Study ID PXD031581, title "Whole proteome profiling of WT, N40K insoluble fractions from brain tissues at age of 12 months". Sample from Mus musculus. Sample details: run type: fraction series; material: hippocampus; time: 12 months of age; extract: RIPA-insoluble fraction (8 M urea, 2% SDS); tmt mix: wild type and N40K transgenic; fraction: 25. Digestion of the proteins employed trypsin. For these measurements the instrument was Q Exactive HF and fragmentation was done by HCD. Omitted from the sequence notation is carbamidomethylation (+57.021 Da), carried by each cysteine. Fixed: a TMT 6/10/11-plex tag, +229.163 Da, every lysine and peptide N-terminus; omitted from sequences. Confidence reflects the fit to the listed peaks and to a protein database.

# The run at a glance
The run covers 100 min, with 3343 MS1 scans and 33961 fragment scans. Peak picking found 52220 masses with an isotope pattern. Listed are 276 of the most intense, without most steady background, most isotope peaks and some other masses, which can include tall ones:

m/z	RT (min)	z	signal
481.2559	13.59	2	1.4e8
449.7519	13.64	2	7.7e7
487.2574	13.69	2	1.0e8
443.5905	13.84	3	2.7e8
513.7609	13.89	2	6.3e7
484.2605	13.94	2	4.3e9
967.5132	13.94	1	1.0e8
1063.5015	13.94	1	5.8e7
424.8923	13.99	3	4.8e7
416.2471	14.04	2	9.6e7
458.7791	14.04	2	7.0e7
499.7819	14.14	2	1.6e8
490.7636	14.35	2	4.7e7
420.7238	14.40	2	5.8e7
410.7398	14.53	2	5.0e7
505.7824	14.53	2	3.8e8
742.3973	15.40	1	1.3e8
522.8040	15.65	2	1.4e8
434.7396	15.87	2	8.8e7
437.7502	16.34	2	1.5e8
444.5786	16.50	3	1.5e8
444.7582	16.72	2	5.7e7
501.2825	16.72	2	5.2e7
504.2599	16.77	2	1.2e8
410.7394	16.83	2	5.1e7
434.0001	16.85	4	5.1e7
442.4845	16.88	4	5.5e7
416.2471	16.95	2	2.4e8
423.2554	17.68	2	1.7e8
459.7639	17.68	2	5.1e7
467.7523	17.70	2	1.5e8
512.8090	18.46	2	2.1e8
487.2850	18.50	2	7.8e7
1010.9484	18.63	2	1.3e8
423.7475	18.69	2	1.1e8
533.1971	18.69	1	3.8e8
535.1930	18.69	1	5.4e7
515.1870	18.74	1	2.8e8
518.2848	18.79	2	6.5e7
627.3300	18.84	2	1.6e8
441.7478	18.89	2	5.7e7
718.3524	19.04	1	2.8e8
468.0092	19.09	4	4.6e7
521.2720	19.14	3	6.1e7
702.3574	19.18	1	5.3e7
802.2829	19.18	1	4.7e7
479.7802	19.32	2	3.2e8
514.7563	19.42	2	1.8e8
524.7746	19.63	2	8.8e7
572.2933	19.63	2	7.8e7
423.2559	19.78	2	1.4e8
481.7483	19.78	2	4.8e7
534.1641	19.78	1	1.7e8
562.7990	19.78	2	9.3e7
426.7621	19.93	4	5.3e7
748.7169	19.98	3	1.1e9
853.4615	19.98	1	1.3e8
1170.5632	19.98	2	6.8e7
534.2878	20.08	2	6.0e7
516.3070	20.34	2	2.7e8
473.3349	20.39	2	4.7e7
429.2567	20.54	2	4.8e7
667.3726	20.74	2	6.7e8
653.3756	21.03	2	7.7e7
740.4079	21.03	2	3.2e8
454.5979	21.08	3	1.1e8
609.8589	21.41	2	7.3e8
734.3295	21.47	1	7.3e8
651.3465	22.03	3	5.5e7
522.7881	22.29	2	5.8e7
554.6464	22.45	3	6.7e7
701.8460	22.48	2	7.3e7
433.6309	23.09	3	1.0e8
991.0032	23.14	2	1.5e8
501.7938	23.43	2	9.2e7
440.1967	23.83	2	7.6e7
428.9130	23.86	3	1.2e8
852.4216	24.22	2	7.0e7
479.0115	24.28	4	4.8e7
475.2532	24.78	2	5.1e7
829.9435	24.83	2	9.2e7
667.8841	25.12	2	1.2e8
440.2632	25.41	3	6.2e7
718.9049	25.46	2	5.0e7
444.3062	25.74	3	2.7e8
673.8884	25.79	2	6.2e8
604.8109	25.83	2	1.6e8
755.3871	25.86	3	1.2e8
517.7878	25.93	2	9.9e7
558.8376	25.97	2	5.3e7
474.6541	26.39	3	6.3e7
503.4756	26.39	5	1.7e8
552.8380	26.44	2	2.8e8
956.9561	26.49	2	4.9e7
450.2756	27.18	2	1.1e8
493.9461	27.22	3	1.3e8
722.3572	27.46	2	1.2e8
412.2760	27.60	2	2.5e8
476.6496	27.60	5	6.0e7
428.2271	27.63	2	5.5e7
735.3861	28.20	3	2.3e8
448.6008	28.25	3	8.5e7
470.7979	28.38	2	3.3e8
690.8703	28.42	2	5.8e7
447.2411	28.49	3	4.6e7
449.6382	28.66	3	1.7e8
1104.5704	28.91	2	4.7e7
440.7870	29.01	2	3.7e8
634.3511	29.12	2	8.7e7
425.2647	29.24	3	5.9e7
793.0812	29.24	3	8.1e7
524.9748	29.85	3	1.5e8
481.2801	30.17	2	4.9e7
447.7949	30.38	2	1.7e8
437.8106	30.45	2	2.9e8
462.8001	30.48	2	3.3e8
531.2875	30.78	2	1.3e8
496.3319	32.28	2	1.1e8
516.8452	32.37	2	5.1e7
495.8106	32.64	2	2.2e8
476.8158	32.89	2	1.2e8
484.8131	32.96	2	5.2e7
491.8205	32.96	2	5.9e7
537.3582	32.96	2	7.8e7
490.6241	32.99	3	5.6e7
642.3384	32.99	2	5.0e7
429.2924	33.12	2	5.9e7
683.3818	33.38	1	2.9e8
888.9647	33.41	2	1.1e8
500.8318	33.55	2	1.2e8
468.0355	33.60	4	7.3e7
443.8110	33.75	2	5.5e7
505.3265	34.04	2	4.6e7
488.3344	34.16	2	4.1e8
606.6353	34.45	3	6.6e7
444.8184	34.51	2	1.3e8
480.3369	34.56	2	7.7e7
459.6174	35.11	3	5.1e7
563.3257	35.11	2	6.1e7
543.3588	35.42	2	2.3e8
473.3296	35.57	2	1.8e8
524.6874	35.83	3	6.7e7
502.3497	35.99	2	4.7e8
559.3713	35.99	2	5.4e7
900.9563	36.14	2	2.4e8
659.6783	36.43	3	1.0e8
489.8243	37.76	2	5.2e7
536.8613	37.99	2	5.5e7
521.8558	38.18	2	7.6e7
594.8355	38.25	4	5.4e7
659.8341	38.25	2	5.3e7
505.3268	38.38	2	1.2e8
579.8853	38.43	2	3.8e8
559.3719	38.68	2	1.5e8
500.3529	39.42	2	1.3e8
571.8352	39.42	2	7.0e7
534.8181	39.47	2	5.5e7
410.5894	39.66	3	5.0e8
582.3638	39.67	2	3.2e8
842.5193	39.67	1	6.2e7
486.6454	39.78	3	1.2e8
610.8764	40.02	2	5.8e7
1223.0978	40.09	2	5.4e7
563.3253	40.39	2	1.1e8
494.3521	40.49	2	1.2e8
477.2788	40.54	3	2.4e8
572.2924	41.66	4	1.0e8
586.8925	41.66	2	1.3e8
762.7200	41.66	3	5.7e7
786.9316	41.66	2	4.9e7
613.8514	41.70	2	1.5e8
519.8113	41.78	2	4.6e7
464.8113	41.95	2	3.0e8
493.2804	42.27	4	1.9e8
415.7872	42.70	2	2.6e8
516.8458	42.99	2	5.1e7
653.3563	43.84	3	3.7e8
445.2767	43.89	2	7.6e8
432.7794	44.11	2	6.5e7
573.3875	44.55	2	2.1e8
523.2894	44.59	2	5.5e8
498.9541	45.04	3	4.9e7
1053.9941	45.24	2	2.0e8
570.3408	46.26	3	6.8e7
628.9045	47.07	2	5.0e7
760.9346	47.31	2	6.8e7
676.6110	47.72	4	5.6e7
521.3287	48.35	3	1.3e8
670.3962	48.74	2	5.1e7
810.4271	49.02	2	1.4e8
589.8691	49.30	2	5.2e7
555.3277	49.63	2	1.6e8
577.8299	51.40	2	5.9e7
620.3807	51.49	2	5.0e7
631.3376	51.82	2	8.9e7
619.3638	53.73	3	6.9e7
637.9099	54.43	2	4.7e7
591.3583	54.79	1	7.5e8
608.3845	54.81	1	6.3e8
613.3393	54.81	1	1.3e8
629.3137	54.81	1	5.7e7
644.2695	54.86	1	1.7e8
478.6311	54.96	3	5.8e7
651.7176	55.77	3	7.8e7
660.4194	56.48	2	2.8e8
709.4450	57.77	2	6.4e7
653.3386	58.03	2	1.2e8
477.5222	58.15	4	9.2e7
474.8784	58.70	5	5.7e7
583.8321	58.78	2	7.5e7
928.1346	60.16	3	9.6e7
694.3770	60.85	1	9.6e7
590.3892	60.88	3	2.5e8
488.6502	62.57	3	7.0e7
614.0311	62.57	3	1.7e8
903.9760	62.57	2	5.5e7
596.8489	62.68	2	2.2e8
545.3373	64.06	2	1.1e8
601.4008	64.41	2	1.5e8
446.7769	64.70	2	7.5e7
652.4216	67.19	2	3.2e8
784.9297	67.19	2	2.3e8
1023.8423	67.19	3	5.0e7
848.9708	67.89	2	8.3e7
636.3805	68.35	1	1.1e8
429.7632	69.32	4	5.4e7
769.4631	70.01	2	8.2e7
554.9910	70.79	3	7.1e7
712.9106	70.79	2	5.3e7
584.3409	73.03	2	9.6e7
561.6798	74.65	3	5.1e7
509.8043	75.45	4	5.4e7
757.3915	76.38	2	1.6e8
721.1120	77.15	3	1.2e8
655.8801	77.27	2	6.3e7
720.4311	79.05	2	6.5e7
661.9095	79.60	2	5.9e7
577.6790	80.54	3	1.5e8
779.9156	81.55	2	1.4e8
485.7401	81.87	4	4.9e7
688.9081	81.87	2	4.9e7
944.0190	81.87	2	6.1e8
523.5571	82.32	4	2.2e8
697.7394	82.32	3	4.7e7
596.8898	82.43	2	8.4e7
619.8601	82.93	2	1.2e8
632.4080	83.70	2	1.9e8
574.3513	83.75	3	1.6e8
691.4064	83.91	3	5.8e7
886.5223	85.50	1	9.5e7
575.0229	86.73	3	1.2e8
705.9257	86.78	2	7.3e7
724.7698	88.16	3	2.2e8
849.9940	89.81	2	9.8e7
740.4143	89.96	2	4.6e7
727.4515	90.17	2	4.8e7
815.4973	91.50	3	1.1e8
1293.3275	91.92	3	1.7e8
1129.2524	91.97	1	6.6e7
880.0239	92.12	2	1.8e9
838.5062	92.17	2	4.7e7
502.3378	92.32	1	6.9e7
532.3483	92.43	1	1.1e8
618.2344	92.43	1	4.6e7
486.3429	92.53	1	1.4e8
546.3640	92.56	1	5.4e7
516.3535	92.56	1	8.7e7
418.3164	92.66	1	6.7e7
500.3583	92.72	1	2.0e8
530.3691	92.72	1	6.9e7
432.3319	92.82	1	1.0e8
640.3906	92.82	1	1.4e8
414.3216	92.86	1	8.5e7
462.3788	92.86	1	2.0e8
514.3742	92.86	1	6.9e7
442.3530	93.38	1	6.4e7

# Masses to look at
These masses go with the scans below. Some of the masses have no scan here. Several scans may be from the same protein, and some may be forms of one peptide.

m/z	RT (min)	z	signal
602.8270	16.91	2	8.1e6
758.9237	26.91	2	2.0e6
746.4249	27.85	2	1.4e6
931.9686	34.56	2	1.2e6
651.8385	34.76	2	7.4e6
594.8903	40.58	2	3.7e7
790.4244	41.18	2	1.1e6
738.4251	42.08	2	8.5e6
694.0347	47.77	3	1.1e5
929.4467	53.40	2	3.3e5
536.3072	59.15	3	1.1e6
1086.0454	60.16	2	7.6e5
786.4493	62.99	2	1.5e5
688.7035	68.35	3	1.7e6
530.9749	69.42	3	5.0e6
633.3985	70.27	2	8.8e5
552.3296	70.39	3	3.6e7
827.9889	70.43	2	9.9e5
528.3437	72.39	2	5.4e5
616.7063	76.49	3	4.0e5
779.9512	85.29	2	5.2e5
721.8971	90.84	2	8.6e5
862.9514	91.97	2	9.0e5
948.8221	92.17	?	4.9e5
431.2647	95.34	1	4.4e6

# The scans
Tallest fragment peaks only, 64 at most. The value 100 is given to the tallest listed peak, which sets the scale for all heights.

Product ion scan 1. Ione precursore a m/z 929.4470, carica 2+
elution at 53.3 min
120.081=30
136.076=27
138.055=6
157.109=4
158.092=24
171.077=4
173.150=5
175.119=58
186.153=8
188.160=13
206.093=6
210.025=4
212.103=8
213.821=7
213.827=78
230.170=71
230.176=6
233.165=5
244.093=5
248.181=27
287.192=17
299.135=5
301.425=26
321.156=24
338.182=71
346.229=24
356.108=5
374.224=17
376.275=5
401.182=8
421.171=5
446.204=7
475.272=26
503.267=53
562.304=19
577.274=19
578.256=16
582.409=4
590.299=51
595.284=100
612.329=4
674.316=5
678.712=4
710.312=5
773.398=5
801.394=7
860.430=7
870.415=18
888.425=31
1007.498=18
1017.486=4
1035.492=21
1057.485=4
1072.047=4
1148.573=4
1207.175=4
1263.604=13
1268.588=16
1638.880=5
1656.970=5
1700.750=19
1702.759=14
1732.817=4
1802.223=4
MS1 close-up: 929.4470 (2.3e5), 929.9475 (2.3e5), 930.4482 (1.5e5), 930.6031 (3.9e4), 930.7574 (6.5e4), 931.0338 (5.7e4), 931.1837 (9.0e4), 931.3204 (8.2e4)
Interpretation: GSESPNSFLDQEYR
How sure: 99%
Other contenders: none found
Source protein: Connector enhancer of kinase suppressor of ras 2 (Cnksr2, Q80YA9)
Interpreted peaks: 120.081: imm F, 136.076: imm Y, 157.109: y1-H2O, 158.092: y1-NH3, 175.119: y1, 212.103: int PN, 230.170: whole tag, 244.093: int DQ, 287.192: b1, 299.135: int SPN, 321.156: y2-NH3, 338.182: y2, 346.229: a2, 374.224: b2, 421.171: int QEY, 446.204: int PNSF, 475.272: a3, 503.267: b3, 562.304: a4, 577.274: y4-H2O, 578.256: y4-NH3, 590.299: b4, 595.284: y4, 674.316: int PNSFLD, 710.312: y5, 773.398: a6, 801.394: b6, 860.430: a7, 870.415: b7-H2O, 888.425: b7, 1007.498: a8, 1017.486: b8-H2O, 1035.492: b8, 1148.573: b9, 1263.604: b10, 1268.588: y10

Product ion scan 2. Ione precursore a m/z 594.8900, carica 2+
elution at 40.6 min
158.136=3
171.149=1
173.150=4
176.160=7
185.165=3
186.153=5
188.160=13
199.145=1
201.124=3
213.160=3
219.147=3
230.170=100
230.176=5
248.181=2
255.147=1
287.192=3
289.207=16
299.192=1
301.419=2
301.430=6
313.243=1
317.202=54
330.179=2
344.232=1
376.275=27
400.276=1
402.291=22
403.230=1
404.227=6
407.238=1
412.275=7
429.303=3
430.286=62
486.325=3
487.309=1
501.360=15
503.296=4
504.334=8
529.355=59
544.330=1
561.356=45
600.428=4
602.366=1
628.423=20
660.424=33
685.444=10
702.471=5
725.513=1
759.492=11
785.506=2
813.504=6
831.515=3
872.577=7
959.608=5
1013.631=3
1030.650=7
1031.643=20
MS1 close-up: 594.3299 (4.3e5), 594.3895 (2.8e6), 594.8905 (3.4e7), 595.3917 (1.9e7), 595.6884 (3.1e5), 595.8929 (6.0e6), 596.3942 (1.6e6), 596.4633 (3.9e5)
Interpretation: SLVVGQK
How sure: 99%
Other contenders: none found
Source protein: Protein-glutamine gamma-glutamyltransferase 2 (Tgm2, P21981)
Interpreted peaks: 171.149: int VV-CO, 185.165: int LV-CO, 199.145: int VV, 213.160: int LV, 230.170: whole tag, 289.207: a1, 317.202: b1, 376.275: y1, 402.291: a2, 412.275: b2-H2O, 430.286: b2, 486.325: y2-H2O, 487.309: y2-NH3, 501.360: a3, 504.334: y2, 529.355: b3, 544.330: y3-NH3, 561.356: y3, 600.428: a4, 628.423: b4, 660.424: y4, 685.444: b5, 759.492: y5, 785.506: a6, 813.504: b6, 872.577: y6

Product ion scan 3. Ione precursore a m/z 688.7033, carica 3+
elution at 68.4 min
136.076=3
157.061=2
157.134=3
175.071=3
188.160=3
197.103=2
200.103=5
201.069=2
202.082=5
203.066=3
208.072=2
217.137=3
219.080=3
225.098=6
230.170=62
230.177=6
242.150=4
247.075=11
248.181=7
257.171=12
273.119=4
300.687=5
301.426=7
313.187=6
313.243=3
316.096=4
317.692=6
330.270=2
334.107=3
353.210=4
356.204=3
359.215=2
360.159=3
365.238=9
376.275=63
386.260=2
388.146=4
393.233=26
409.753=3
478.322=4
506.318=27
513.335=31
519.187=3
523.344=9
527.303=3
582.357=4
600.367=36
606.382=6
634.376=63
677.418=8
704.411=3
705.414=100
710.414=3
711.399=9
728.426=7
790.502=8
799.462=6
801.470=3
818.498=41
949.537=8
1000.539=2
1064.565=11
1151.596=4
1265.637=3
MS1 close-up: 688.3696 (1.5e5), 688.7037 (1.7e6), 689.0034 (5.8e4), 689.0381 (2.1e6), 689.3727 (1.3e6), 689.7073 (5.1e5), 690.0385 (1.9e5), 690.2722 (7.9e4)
Interpretation: YLQAIMDSNAQSHK
How sure: 99%
Other contenders: none found
Source protein: Phosphatidylinositol-3,5-bisphosphate 3-phosphatase MTMR2 (Mtmr2, Q9Z2D1)
Interpreted peaks: 136.076: imm Y, 175.071: int DS-CO, 197.103: int SH-CO, 200.103: int QA, 202.082: int SN, 203.066: int DS, 219.080: int MD-CO, 225.098: int SH, 230.170: whole tag, 242.150: int LQ, 247.075: int MD, 257.171: y2(2+), 273.119: int SNA, 300.687: y3(2+), 313.187: int LQA, 316.096: int MDS-H2O, 334.107: int MDS, 356.204: y4-NH3(2+), 360.159: int IMD, 365.238: a1, 376.275: y1, 388.146: int DSNA, 393.233: b1, 478.322: a2, 506.318: b2, 513.335: y2, 582.357: y3-H2O, 600.367: y3, 606.382: a3, 634.376: b3, 677.418: a4, 705.414: b4, 710.414: y4-H2O, 711.399: y4-NH3, 728.426: y4, 790.502: a5, 799.462: y5, 801.470: b5-NH3, 818.498: b5, 949.537: b6, 1000.539: y7, 1064.565: b7, 1151.596: b8, 1265.637: b9

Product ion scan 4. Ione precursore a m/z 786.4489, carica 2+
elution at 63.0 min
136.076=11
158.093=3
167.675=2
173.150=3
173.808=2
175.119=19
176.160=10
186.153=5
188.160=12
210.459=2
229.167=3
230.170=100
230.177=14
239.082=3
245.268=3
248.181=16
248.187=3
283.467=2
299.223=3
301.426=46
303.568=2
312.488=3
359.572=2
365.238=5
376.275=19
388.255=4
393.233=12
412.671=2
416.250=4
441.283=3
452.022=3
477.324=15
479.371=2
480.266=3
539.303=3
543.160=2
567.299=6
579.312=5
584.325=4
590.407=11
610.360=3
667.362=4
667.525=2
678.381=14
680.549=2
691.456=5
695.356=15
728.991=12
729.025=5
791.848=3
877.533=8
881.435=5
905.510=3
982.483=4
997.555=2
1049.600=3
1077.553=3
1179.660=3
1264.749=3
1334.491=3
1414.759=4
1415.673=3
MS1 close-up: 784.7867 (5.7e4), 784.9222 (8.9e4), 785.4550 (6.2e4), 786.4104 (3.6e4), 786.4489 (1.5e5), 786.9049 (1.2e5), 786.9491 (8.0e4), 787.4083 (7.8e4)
Interpretation: YSSQWTLTK
How sure: 99%
Other contenders: none found
Source protein: Cell adhesion molecule DSCAML1 (Dscaml1, Q4VA61)
Interpreted peaks: 136.076: imm Y, 230.170: whole tag, 365.238: a1, 376.275: y1, 393.233: b1, 477.324: y2, 480.266: b2, 539.303: a3, 567.299: b3, 590.407: y3, 667.362: a4, 691.456: y4, 695.356: b4, 877.533: y5, 881.435: b5, 982.483: b6, 1077.553: b7-H2O, 1179.660: y8

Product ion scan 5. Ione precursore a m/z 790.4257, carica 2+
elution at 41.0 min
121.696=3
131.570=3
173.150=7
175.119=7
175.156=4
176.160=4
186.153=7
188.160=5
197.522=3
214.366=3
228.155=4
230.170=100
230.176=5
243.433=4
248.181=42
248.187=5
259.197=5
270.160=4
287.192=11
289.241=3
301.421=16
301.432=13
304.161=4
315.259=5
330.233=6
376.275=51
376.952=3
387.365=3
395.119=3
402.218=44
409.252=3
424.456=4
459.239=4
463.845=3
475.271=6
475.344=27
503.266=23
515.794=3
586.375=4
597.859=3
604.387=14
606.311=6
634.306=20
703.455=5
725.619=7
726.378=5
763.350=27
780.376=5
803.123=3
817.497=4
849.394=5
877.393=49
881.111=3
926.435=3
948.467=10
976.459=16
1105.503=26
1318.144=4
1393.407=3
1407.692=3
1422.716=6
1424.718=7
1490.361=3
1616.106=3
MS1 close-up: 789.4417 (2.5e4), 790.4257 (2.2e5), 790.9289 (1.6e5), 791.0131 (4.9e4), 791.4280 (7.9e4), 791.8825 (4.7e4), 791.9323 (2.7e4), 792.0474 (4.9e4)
Interpretation: GDTMENVEVK
How sure: 99%
Other contenders: none found
Source protein: Neurabin-1 (Ppp1r9a, H3BJD6)
Interpreted peaks: 230.170: whole tag, 259.197: a1, 287.192: b1, 376.275: y1, 402.218: b2, 409.252: y5(2+), 475.271: a3, 475.344: y2, 503.266: b3, 586.375: y3-H2O, 604.387: y3, 606.311: a4, 634.306: b4, 703.455: y4, 763.350: b5, 817.497: y5, 849.394: a6, 877.393: b6, 948.467: a7, 976.459: b7, 1105.503: b8

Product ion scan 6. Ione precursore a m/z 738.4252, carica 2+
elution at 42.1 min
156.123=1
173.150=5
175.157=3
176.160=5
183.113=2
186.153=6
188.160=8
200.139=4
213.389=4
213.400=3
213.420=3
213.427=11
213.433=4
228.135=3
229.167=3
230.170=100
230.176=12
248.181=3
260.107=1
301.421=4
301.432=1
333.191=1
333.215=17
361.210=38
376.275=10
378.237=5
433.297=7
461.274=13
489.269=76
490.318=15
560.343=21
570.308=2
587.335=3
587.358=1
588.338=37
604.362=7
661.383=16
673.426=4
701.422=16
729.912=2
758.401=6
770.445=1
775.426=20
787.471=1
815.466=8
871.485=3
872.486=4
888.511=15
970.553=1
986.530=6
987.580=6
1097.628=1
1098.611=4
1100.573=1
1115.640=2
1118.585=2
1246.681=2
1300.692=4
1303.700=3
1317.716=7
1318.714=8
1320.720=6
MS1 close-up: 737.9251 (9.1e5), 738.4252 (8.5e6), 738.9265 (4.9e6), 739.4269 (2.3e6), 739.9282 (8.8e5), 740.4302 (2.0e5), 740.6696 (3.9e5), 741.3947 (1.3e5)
Interpretation: MQVLNGNGGK
How sure: 99%
Other contenders: none found
Source protein: Connector enhancer of kinase suppressor of ras 2 (Cnksr2, Q80YA9)
Interpreted peaks: 200.139: int QV-CO, 228.135: int QV, 230.170: whole tag, 333.215: a1, 361.210: b1, 376.275: y1, 433.297: y2, 461.274: a2, 489.269: b2, 490.318: y3, 560.343: a3, 587.335: y4-NH3, 588.338: b3, 604.362: y4, 661.383: y5, 673.426: a4, 701.422: b4, 729.912: prec-NH3(2+), 758.401: y6-NH3, 775.426: y6, 787.471: a5, 815.466: b5, 871.485: y7-NH3, 872.486: b6, 888.511: y7, 970.553: y8-NH3, 986.530: b7, 987.580: y8, 1098.611: y9-NH3, 1100.573: b9, 1115.640: y9

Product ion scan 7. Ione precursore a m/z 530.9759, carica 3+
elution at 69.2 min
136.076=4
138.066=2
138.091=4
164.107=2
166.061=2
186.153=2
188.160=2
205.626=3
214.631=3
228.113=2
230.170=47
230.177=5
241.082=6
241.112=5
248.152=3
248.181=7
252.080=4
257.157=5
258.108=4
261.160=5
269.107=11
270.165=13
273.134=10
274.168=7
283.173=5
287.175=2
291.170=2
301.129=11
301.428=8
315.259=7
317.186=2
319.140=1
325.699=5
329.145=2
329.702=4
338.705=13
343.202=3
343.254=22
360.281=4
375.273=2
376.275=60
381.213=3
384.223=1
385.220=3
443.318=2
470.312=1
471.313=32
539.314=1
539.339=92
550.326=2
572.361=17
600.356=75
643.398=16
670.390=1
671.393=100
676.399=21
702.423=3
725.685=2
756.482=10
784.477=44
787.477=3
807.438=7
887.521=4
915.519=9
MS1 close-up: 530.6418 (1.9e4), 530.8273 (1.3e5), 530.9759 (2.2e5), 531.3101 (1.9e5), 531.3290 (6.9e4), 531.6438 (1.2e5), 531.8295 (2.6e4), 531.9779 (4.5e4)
Interpretation: LQEALMHYK
How sure: 99%
Other contenders: none found
Source protein: UDP-N-acetylglucosamine--peptide N-acetylglucosaminyltransferase 110 kDa subunit (Ogt, Q8CGY8)
Interpreted peaks: 136.076: imm Y, 230.170: whole tag, 241.112: int MH-CO, 258.108: int QE, 269.107: int MH, 273.134: int HY-CO, 301.129: int HY, 315.259: a1, 329.145: int QEA, 338.705: y3(2+), 343.254: b1, 376.275: y1, 443.318: a2, 471.313: b2, 539.339: y2, 572.361: a3, 600.356: b3, 643.398: a4, 671.393: b4, 676.399: y3, 756.482: a5, 784.477: b5, 807.438: y4, 887.521: a6, 915.519: b6

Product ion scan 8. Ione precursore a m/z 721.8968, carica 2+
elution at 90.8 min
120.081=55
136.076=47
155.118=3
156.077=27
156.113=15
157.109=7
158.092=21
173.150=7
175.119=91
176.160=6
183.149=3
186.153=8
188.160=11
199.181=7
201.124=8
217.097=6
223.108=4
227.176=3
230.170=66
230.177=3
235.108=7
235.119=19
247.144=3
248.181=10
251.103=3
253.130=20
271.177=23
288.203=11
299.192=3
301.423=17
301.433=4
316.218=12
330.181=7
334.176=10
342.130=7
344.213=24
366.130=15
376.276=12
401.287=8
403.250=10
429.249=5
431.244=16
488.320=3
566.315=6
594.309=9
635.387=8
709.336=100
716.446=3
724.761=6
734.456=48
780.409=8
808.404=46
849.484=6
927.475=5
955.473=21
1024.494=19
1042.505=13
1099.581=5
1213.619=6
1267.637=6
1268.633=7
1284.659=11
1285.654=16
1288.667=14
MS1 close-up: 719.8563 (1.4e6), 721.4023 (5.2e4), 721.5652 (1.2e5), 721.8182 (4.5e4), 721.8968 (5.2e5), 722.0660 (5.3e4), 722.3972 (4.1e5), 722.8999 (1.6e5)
Interpretation: NSYDVFSLLR
How sure: 99%
Other contenders: none found
Source protein: UV radiation resistance-associated protein (Uvrag, Q8K245)
Interpreted peaks: 120.081: imm F, 136.076: imm Y, 157.109: y1-H2O, 158.092: y1-NH3, 175.119: y1, 199.181: int LL-CO, 201.124: int SL, 217.097: int FS-H2O, 223.108: int SY-CO, 227.176: int LL, 230.170: whole tag, 235.108: int FS, 247.144: int VF, 251.103: int SY, 271.177: y2-NH3, 288.203: y2, 316.218: a1, 334.176: int VFS, 344.213: b1, 366.130: int SYD, 401.287: y3, 403.250: a2, 431.244: b2, 488.320: y4, 566.315: a3, 594.309: b3, 635.387: y5, 709.336: b4, 716.446: y6-H2O, 734.456: y6, 780.409: a5, 808.404: b5, 849.484: y7, 927.475: a6, 955.473: b6, 1024.494: b7-H2O, 1042.505: b7, 1099.581: y9

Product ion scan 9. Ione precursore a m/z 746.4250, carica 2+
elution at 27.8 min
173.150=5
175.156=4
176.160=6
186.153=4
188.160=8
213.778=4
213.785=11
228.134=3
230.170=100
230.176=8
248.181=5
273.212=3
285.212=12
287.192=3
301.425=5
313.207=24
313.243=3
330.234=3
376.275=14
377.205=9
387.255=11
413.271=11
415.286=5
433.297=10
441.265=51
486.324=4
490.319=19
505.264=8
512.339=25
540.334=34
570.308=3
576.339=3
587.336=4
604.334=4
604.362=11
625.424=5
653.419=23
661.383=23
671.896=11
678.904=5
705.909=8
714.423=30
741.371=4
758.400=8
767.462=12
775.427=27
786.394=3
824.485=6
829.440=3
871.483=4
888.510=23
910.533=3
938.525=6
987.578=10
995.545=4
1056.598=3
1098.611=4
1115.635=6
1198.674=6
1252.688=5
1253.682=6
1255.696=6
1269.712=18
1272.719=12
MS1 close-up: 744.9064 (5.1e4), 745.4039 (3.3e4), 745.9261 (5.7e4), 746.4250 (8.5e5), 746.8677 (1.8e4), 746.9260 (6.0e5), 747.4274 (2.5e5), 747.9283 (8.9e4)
Relative to scan 6, the neutral mass is about 16.00 Da heavier. Recurring here: scan 6's y2, y3, y4, y5, y6, y7, y8 and y9. Shifted by that mass: that scan's b1 to 377.205, b2 to 505.264, b3 to 604.334.
Interpretation: M(+15.99)QVLNGNGGK
How sure: 99%
Other contenders: none found
Source protein: Connector enhancer of kinase suppressor of ras 2 (Cnksr2, Q80YA9)
Interpreted peaks: 230.170: whole tag, 376.275: y1, 377.205: b1, 415.286: y2-H2O, 433.297: y2, 441.265: b2-CH4SO, 490.319: y3, 505.264: b2, 540.334: b3-CH4SO, 576.339: a3, 587.336: y4-NH3, 604.334: b3, 604.362: y4, 653.419: b4-CH4SO, 661.383: y5, 714.423: prec-CH4SO(2+), 758.400: y6-NH3, 767.462: b5-CH4SO, 775.427: y6, 824.485: b6-CH4SO, 871.483: y7-NH3, 888.510: y7, 938.525: b7-CH4SO, 987.578: y8, 995.545: b8-CH4SO, 1098.611: y9-NH3, 1115.635: y9

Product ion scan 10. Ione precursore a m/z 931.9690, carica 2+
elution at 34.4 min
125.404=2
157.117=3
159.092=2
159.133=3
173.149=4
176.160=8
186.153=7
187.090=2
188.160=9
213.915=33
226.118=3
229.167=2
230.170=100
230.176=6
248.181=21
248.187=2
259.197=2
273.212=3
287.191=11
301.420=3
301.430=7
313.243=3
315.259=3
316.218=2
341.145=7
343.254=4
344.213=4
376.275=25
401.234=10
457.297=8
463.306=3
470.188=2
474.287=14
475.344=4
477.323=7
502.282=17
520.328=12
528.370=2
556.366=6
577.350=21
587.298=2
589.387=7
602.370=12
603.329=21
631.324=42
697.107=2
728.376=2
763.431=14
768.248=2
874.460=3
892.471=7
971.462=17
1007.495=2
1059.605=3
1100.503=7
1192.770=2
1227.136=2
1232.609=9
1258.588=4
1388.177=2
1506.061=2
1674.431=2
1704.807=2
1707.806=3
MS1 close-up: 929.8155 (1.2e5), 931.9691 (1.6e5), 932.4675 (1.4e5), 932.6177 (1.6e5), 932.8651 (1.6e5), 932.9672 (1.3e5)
Interpretation: GGGTEPQDEWGGSK
How sure: 99%
Other contenders: none found
Source protein: Neurabin-1 (Ppp1r9a, H3BJD6)
Interpreted peaks: 159.092: imm W, 230.170: whole tag, 259.197: a1, 287.191: b1, 316.218: a2, 341.145: int PQD, 344.213: b2, 376.275: y1, 401.234: b3, 463.306: y2, 470.188: int EPQD, 474.287: a4, 502.282: b4, 520.328: y3, 577.350: y4, 603.329: a5, 631.324: b5, 728.376: b6, 763.431: y5, 874.460: y6-H2O, 892.471: y6, 971.462: b8, 1007.495: y7, 1100.503: b9, 1232.609: y9

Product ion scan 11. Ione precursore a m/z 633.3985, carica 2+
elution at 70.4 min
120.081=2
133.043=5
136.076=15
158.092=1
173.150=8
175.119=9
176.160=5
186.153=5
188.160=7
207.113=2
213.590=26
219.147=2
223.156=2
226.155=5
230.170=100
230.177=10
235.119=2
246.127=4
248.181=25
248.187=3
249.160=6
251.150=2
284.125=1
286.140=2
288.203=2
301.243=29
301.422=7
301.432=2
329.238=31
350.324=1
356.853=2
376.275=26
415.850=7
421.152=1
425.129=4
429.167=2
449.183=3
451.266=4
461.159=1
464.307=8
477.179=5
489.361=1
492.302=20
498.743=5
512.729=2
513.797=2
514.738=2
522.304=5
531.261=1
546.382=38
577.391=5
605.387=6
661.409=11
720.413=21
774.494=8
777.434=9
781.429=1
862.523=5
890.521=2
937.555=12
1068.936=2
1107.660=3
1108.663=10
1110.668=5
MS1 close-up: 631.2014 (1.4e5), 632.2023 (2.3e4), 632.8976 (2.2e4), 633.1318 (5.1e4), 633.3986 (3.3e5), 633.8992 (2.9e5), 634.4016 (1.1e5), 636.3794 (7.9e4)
Interpretation: VYLDGLK
How sure: 99%
Other contenders: none found
Source protein: UV radiation resistance-associated protein (Uvrag, Q8K245)
Interpreted peaks: 136.076: imm Y, 230.170: whole tag, 286.140: int LDG, 301.243: a1, 329.238: b1, 376.275: y1, 464.307: a2, 489.361: y2, 492.302: b2, 546.382: y3, 577.391: a3, 605.387: b3, 661.409: y4, 720.413: b4, 774.494: y5, 777.434: b5, 862.523: a6, 890.521: b6, 937.555: y6

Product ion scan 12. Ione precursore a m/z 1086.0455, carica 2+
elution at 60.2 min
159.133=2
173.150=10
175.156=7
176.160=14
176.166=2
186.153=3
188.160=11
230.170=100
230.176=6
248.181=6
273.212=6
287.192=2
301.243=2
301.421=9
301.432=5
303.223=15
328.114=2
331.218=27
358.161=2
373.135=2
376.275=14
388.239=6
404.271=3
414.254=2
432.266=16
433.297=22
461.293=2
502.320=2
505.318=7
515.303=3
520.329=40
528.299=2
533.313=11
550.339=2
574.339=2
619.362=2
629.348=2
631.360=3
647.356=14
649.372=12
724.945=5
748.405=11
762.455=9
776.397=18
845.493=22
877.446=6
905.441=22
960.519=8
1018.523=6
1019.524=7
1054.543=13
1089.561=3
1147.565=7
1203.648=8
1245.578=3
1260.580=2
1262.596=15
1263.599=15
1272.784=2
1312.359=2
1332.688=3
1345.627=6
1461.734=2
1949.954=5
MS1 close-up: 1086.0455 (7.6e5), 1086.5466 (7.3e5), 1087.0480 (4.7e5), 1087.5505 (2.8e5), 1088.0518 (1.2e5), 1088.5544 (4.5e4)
Interpretation: TTTNEELEDM(+15.99)LESGK
How sure: 99%
Other contenders: none found
Source protein: Syntaxin-1B (Stx1b, P61264)
Interpreted peaks: 230.170: whole tag, 303.223: a1, 331.218: b1, 358.161: int LED, 373.135: int NEE, 376.275: y1, 404.271: a2, 414.254: b2-H2O, 432.266: b2, 433.297: y2, 502.320: y3-H2O, 505.318: a3, 515.303: b3-H2O, 520.329: y3, 533.313: b3, 619.362: a4, 629.348: b4-H2O, 631.360: y4-H2O, 647.356: b4, 649.372: y4, 748.405: a5, 762.455: y5, 776.397: b5, 845.493: y6-CH4SO, 877.446: a6, 905.441: b6, 960.519: y7-CH4SO, 1018.523: b7, 1019.524: b7 13C, 1089.561: y8-CH4SO, 1147.565: b8, 1245.578: b9-NH3, 1262.596: b9, 1263.599: b9 13C, 1345.627: b10-CH4SO

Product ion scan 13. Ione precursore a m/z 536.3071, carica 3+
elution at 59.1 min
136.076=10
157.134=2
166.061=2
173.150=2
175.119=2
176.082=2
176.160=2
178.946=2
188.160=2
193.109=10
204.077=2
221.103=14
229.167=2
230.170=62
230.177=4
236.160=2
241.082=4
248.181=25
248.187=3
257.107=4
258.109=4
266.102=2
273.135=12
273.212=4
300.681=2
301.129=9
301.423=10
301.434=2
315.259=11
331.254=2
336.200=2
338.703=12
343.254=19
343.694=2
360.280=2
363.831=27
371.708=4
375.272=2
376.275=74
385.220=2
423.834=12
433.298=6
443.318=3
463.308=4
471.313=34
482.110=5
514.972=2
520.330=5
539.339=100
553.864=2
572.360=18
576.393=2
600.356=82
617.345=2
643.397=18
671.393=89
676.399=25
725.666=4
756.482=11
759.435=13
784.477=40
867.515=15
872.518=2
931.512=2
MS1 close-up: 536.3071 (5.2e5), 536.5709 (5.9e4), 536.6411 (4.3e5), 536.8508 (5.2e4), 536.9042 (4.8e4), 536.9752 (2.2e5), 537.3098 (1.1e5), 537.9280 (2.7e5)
Against scan 7, this peptide measures about 15.99 Da heavier. Shared peaks include that scan's b2, b3, b4, b5, y1, y2, y3 and y3(2+). Moved by the same mass: scan 7's b6 to 931.512.
Interpretation: LQEALM(+15.99)HYK
How sure: 99%
Other contenders: none found
Source protein: UDP-N-acetylglucosamine--peptide N-acetylglucosaminyltransferase 110 kDa subunit (Ogt, Q8CGY8)
Interpreted peaks: 136.076: imm Y, 230.170: whole tag, 258.109: int QE, 273.135: int HY-CO, 301.129: int HY, 315.259: a1, 338.703: y3(2+), 343.254: b1, 376.275: y1, 443.318: a2, 471.313: b2, 514.972: prec-CH4SO(3+), 539.339: y2, 572.360: a3, 600.356: b3, 643.397: a4, 671.393: b4, 676.399: y3, 756.482: a5, 759.435: y4-CH4SO, 784.477: b5, 867.515: b6-CH4SO, 872.518: y5-CH4SO, 931.512: b6

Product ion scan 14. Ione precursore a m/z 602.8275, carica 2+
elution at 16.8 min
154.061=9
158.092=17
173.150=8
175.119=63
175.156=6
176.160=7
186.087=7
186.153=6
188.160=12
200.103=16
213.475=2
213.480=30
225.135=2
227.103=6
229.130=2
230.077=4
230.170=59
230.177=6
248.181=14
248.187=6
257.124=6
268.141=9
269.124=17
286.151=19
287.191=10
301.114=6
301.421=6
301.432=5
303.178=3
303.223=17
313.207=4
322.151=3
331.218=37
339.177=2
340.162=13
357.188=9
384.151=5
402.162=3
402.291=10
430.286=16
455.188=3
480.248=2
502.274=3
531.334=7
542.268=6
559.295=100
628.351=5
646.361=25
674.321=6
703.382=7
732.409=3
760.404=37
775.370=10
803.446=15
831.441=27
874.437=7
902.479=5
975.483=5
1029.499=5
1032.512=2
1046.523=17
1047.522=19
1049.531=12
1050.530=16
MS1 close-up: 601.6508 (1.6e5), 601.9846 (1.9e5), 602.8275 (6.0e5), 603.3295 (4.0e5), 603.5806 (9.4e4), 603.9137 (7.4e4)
Interpretation: TVTDGGAAQR
How sure: 99%
Other contenders: none found
Source protein: Neurabin-1 (Ppp1r9a, H3BJD6)
Interpreted peaks: 158.092: y1-NH3, 175.119: y1, 186.087: int GGA, 200.103: int AQ, 230.077: int DGG, 230.170: whole tag, 257.124: int GGAA, 286.151: y2-NH3, 301.114: int DGGA, 303.178: y2, 303.223: a1, 331.218: b1, 357.188: y3-NH3, 402.291: a2, 430.286: b2, 502.274: y5, 531.334: b3, 542.268: y6-NH3, 559.295: y6, 628.351: b4-H2O, 646.361: b4, 674.321: y7, 703.382: b5, 732.409: a6, 760.404: b6, 775.370: y8, 803.446: a7, 831.441: b7, 874.437: y9, 902.479: b8

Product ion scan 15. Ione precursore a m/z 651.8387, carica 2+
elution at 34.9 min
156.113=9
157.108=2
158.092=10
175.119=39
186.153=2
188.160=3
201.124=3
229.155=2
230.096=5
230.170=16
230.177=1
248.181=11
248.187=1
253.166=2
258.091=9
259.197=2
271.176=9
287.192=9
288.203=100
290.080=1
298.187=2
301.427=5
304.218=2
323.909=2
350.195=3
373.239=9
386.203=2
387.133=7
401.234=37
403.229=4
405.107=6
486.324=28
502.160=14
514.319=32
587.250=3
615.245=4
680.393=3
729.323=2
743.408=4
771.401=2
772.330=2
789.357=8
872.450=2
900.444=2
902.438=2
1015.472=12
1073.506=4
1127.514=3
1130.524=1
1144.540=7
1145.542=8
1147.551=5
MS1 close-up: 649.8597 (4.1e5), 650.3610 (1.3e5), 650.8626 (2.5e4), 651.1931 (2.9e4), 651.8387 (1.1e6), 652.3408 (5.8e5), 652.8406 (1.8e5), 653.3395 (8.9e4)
Interpretation: GNLPCEDLR
How sure: 99%
Other contenders: none found
Source protein: Connector enhancer of kinase suppressor of ras 2 (Cnksr2, Q80YA9)
Interpreted peaks: 157.108: y1-H2O, 158.092: y1-NH3, 175.119: y1, 230.096: int PC-CO, 230.170: whole tag, 258.091: int PC, 259.197: a1, 271.176: y2-NH3, 287.192: b1, 288.203: y2, 290.080: int CE, 373.239: a2, 386.203: y3-NH3, 387.133: int PCE, 401.234: b2, 403.229: y3, 405.107: int CED, 486.324: a3, 502.160: int PCED, 514.319: b3, 615.245: int PCEDL, 743.408: a5, 771.401: b5, 772.330: y6-NH3, 789.357: y6, 872.450: a6, 900.444: b6, 902.438: y7, 1015.472: b7

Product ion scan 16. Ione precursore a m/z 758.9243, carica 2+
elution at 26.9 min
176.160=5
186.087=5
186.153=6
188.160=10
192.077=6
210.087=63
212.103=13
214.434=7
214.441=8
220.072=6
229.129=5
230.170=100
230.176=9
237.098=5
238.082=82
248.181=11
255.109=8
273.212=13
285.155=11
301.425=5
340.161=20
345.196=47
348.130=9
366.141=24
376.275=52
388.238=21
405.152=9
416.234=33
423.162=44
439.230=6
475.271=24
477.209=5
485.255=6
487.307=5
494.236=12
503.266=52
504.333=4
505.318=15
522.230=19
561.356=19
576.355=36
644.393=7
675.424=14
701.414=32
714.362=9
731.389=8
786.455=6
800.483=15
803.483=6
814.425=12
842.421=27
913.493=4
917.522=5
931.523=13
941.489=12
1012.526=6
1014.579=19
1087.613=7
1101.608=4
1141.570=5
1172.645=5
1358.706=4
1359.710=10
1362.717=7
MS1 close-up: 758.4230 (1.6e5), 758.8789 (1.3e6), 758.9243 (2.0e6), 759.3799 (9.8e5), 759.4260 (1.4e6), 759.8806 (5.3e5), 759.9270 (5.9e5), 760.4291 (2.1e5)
Interpretation: DASPNQVAEK
How sure: 99%
Other contenders: none found
Source protein: ER membrane protein complex subunit 8 (Emc8, O70378)
Interpreted peaks: 230.170: whole tag, 340.161: int PNQ, 345.196: b1, 376.275: y1, 388.238: a2, 416.234: b2, 439.230: int PNQV, 475.271: a3, 485.255: b3-H2O, 487.307: y2-H2O, 503.266: b3, 505.318: y2, 576.355: y3, 675.424: y4, 714.362: b5, 786.455: y5-NH3, 803.483: y5, 814.425: a6, 842.421: b6, 913.493: a7, 917.522: y6, 941.489: b7, 1012.526: b8, 1014.579: y7, 1101.608: y8, 1141.570: b9, 1172.645: y9

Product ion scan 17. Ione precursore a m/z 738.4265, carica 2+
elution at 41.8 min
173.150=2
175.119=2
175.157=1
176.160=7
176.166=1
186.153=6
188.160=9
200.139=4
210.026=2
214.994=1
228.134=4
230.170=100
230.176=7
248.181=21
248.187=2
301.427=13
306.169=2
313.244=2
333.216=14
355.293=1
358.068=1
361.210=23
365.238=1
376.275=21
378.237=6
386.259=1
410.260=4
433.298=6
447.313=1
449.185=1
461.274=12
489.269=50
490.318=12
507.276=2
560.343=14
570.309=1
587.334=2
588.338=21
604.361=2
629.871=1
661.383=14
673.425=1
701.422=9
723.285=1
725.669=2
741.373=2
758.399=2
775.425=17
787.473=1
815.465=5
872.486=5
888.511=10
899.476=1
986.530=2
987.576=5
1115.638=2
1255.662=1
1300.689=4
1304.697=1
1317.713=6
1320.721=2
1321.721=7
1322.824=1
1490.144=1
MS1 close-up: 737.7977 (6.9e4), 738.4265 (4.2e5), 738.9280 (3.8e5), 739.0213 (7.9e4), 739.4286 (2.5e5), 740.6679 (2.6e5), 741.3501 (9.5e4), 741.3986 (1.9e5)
Same precursor as scan 6 and at about the same time. The peaks in common include that scan's y2, y3, y4, y5, y6, y7, y8 and y9.
Interpretation: MQVLNGNGGK
How sure: 99%
Other contenders: none found
Source protein: Connector enhancer of kinase suppressor of ras 2 (Cnksr2, Q80YA9)
Interpreted peaks: 200.139: int QV-CO, 228.134: int QV, 230.170: whole tag, 333.216: a1, 361.210: b1, 376.275: y1, 433.298: y2, 461.274: a2, 489.269: b2, 490.318: y3, 560.343: a3, 587.334: y4-NH3, 588.338: b3, 604.361: y4, 661.383: y5, 673.425: a4, 701.422: b4, 758.399: y6-NH3, 775.425: y6, 787.473: a5, 815.465: b5, 872.486: b6, 888.511: y7, 986.530: b7, 987.576: y8, 1115.638: y9

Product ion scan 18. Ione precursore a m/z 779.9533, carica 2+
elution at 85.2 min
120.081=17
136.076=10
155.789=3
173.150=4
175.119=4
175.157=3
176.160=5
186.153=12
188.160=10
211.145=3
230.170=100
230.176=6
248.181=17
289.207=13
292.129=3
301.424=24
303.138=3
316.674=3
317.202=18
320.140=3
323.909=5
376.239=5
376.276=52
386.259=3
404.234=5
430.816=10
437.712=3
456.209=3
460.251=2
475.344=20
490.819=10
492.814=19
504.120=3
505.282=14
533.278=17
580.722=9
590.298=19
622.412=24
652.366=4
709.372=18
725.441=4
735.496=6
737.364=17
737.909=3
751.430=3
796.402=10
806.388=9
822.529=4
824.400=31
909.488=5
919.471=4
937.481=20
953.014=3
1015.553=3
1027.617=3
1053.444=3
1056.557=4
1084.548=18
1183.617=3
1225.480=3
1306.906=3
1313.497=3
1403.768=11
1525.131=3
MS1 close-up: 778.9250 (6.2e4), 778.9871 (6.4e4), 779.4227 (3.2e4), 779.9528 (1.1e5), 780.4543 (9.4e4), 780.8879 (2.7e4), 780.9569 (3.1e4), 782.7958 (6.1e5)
Interpretation: SSEGFSLFVK
How sure: 90%
Other contenders: none found
Source protein: Unconventional myosin-VIIa (Myo7a, P97479)
Interpreted peaks: 120.081: imm F, 230.170: whole tag, 289.207: a1, 292.129: int GFS, 317.202: b1, 376.239: a2, 376.276: y1, 404.234: b2, 475.344: y2, 505.282: a3, 533.278: b3, 590.298: b4, 622.412: y3, 709.372: a5, 735.496: y4, 737.364: b5, 796.402: a6, 806.388: b6-H2O, 822.529: y5, 824.400: b6, 909.488: a7, 919.471: b7-H2O, 937.481: b7, 1056.557: a8, 1084.548: b8, 1183.617: b9

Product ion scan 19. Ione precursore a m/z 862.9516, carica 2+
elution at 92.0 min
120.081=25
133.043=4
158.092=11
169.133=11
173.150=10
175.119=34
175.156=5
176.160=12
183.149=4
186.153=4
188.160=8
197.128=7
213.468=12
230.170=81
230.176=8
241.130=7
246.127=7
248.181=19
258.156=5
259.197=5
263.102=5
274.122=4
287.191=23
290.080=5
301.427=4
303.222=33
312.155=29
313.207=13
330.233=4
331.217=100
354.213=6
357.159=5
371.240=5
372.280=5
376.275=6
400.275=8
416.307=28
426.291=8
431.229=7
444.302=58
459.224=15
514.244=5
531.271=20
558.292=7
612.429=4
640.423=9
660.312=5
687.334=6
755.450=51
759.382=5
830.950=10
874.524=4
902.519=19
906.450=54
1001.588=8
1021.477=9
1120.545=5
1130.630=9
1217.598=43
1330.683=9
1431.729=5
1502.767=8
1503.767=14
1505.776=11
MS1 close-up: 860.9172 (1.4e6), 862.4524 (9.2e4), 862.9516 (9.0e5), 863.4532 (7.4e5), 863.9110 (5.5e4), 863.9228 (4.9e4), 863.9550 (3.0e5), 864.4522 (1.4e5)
Interpretation: TLPVDFVECLM(+15.99)R
How sure: 99%
Other contenders: none found
Source protein: Formin-like protein 2 (Fmnl2, A2APV2) (or a close relative)
Interpreted peaks: 120.081: imm F, 133.043: imm C(cam), 158.092: y1-NH3, 169.133: int PV-CO, 175.119: y1, 197.128: int PV, 230.170: whole tag, 246.127: int CL-CO, 258.156: y2-CH4SO, 263.102: int DF, 274.122: int CL, 290.080: int EC, 303.222: a1, 312.155: int PVD, 331.217: b1, 371.240: y3-CH4SO, 416.307: a2, 426.291: b2-H2O, 444.302: b2, 459.224: int PVDF, 531.271: y4-CH4SO, 558.292: int PVDFV, 612.429: a4, 640.423: b4, 660.312: y5-CH4SO, 687.334: int PVDFVE, 755.450: b5, 759.382: y6-CH4SO, 830.950: prec-CH4SO(2+), 874.524: a6, 902.519: b6, 906.450: y7-CH4SO, 1001.588: b7, 1021.477: y8-CH4SO, 1120.545: y9-CH4SO, 1130.630: b8, 1217.598: y10-CH4SO, 1330.683: y11-CH4SO

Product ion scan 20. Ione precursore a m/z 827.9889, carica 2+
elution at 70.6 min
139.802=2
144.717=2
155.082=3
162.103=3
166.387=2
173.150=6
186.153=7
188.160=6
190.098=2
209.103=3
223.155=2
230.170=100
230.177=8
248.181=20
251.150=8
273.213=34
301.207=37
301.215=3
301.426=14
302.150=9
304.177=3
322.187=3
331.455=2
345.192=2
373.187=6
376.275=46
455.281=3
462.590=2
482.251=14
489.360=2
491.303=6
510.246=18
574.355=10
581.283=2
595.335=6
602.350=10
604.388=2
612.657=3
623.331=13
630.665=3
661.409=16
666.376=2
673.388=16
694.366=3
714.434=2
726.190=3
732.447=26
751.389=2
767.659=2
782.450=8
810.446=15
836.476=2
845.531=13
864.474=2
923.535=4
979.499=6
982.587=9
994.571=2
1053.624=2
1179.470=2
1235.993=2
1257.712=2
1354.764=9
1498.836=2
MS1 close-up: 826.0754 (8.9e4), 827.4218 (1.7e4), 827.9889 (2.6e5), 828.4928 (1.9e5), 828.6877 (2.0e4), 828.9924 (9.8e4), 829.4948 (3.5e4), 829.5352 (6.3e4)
Interpretation: APGFAHLAGLDK
How sure: 99%
Other contenders: none found
Source protein: NADH dehydrogenase [ubiquinone] iron-sulfur protein 2, mitochondrial (Ndufs2, Q91WD5)
Interpreted peaks: 155.082: int PG, 209.103: int AH, 223.155: int HL-CO, 230.170: whole tag, 251.150: int HL, 273.213: a1, 301.207: b1, 302.150: int PGF, 322.187: int AHL, 373.187: int PGFA, 376.275: y1, 455.281: b3, 491.303: y2, 510.246: int PGFAH, 574.355: a4, 602.350: b4, 604.388: y3, 623.331: int PGFAHL, 661.409: y4, 673.388: b5, 714.434: y5-H2O, 732.447: y5, 782.450: a6, 810.446: b6, 845.531: y6, 923.535: b7, 982.587: y7, 994.571: b8, 1053.624: y8, 1257.712: y10, 1354.764: y11

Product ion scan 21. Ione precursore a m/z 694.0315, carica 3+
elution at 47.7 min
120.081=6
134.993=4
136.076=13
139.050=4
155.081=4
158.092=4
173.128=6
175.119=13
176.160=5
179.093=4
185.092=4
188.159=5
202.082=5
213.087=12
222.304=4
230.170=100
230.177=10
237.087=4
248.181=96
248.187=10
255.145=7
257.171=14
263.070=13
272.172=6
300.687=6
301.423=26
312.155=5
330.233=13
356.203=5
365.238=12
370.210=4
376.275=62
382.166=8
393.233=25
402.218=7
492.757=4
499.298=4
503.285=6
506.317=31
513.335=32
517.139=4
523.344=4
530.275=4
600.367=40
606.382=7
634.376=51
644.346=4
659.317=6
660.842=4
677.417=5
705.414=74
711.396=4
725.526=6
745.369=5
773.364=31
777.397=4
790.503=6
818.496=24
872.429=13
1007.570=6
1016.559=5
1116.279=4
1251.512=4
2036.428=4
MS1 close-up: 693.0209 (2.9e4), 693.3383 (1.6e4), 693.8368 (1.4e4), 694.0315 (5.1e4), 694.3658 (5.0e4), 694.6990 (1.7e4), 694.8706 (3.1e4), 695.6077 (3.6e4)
Compared with scan 3, this peptide measures about 15.98 Da heavier. The peaks in common include that scan's b3, b4, b5, y1, y2, y2(2+), y3 and y3(2+).
Interpretation: YLQAIM(+15.99)DSNAQSHK
How sure: 90%
Other contenders: none found
Source protein: Phosphatidylinositol-3,5-bisphosphate 3-phosphatase MTMR2 (Mtmr2, Q9Z2D1)
Interpreted peaks: 136.076: imm Y, 202.082: int SN, 230.170: whole tag, 257.171: y2(2+), 263.070: int M(+15.99)D, 300.687: y3(2+), 356.203: y4-NH3(2+), 365.238: a1, 376.275: y1, 393.233: b1, 506.317: b2, 513.335: y2, 600.367: y3, 606.382: a3, 634.376: b3, 677.417: a4, 705.414: b4, 711.396: y4-NH3, 790.503: a5, 818.496: b5, 1016.559: b7-CH4SO

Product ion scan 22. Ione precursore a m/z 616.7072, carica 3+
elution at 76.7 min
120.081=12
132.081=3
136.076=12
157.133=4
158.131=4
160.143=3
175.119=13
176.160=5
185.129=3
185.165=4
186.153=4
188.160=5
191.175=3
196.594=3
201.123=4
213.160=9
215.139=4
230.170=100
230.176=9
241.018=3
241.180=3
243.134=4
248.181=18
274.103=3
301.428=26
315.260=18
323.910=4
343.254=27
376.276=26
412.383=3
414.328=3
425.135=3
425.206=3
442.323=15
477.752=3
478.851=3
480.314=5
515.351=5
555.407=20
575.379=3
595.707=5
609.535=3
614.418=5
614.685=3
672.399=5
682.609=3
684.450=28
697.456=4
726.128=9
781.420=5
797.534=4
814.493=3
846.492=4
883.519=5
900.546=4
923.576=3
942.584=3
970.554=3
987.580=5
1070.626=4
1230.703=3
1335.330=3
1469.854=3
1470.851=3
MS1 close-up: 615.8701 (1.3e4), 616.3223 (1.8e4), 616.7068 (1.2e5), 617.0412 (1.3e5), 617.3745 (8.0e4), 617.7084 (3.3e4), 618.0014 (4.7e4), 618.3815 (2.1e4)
Interpretation: LVLELSGEM(+15.99)VRK
How sure: 99%
Other contenders: none found
Source protein: NADH dehydrogenase [ubiquinone] iron-sulfur protein 2, mitochondrial (Ndufs2, Q91WD5)
Interpreted peaks: 230.170: whole tag, 274.103: int SGE, 315.260: a1, 343.254: b1, 376.276: y1, 414.328: a2, 442.323: b2, 515.351: y2-NH3, 555.407: b3, 614.418: y3-NH3, 684.450: b4, 797.534: b5, 900.546: y6-CH4SO, 923.576: b7-H2O, 987.580: y7-CH4SO, 1070.626: b8

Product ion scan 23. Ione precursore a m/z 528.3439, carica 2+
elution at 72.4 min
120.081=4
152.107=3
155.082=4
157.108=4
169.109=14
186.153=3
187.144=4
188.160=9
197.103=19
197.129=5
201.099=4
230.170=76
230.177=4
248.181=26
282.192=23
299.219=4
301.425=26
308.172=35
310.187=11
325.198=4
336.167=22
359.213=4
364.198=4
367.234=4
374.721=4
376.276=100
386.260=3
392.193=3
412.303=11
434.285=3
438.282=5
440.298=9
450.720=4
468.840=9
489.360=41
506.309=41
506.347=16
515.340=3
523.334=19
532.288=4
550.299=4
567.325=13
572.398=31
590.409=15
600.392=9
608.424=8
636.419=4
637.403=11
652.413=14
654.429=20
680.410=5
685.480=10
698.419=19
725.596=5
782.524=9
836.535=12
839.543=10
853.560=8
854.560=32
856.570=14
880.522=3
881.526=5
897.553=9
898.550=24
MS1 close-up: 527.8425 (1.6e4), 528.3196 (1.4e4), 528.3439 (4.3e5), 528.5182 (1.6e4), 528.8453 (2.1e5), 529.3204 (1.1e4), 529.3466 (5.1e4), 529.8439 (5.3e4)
Interpretation: no peptide assigned

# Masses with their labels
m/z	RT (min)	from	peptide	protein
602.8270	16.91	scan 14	TVTDGGAAQR	Ppp1r9a
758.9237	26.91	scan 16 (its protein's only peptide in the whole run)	DASPNQVAEK	Emc8 (rests on one peptide)
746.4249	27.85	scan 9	M(+15.99)QVLNGNGGK	Cnksr2
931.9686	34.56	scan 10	GGGTEPQDEWGGSK	Ppp1r9a
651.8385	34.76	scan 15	GNLPCEDLR	Cnksr2
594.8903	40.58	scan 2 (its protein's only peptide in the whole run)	SLVVGQK	Tgm2 (rests on one peptide)
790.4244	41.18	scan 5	GDTMENVEVK	Ppp1r9a
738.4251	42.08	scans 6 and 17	MQVLNGNGGK	Cnksr2
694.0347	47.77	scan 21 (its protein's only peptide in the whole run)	YLQAIM(+15.99)DSNAQSHK	Mtmr2 (rests on one peptide)
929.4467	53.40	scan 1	GSESPNSFLDQEYR	Cnksr2
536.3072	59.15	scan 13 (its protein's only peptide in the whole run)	LQEALM(+15.99)HYK	Ogt (rests on one peptide)
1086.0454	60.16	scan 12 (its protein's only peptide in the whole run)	TTTNEELEDM(+15.99)LESGK	Stx1b (rests on one peptide)
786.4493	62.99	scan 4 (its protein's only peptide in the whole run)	YSSQWTLTK	Dscaml1 (rests on one peptide)
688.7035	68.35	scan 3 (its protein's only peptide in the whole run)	YLQAIMDSNAQSHK	Mtmr2 (rests on one peptide)
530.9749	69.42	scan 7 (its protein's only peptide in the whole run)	LQEALMHYK	Ogt (rests on one peptide)
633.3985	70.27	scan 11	VYLDGLK	Uvrag
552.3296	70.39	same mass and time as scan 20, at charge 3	APGFAHLAGLDK	Ndufs2
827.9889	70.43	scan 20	APGFAHLAGLDK	Ndufs2
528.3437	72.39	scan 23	unlabelled	-
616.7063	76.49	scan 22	LVLELSGEM(+15.99)VRK	Ndufs2
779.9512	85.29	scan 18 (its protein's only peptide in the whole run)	SSEGFSLFVK	Myo7a (rests on one peptide)
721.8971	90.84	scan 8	NSYDVFSLLR	Uvrag
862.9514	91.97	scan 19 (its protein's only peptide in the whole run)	TLPVDFVECLM(+15.99)R	Fmnl2 (or a close relative) (rests on one peptide)
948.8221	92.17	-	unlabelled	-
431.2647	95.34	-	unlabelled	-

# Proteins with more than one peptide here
- Scans 1, 6, 9, 15 and 17: 3 peptides of Connector enhancer of kinase suppressor of ras 2 (Cnksr2, Q80YA9). These scans cover residues 368-376, 387-400 and 832-841 of its 1032 residues.
- Scans 5, 10 and 14: 3 peptides of Neurabin-1 (Ppp1r9a, H3BJD6). These scans cover residues 166-179, 539-548 and 848-857 of its 1292 residues.
- Scans 8 and 11: 2 peptides of UV radiation resistance-associated protein (Uvrag, Q8K245). These scans cover residues 133-139 and 188-197 of its 698 residues.
- Scans 20 and 22: 2 peptides of NADH dehydrogenase [ubiquinone] iron-sulfur protein 2, mitochondrial (Ndufs2, Q91WD5). These scans cover residues 97-108 and 426-437 of its 463 residues.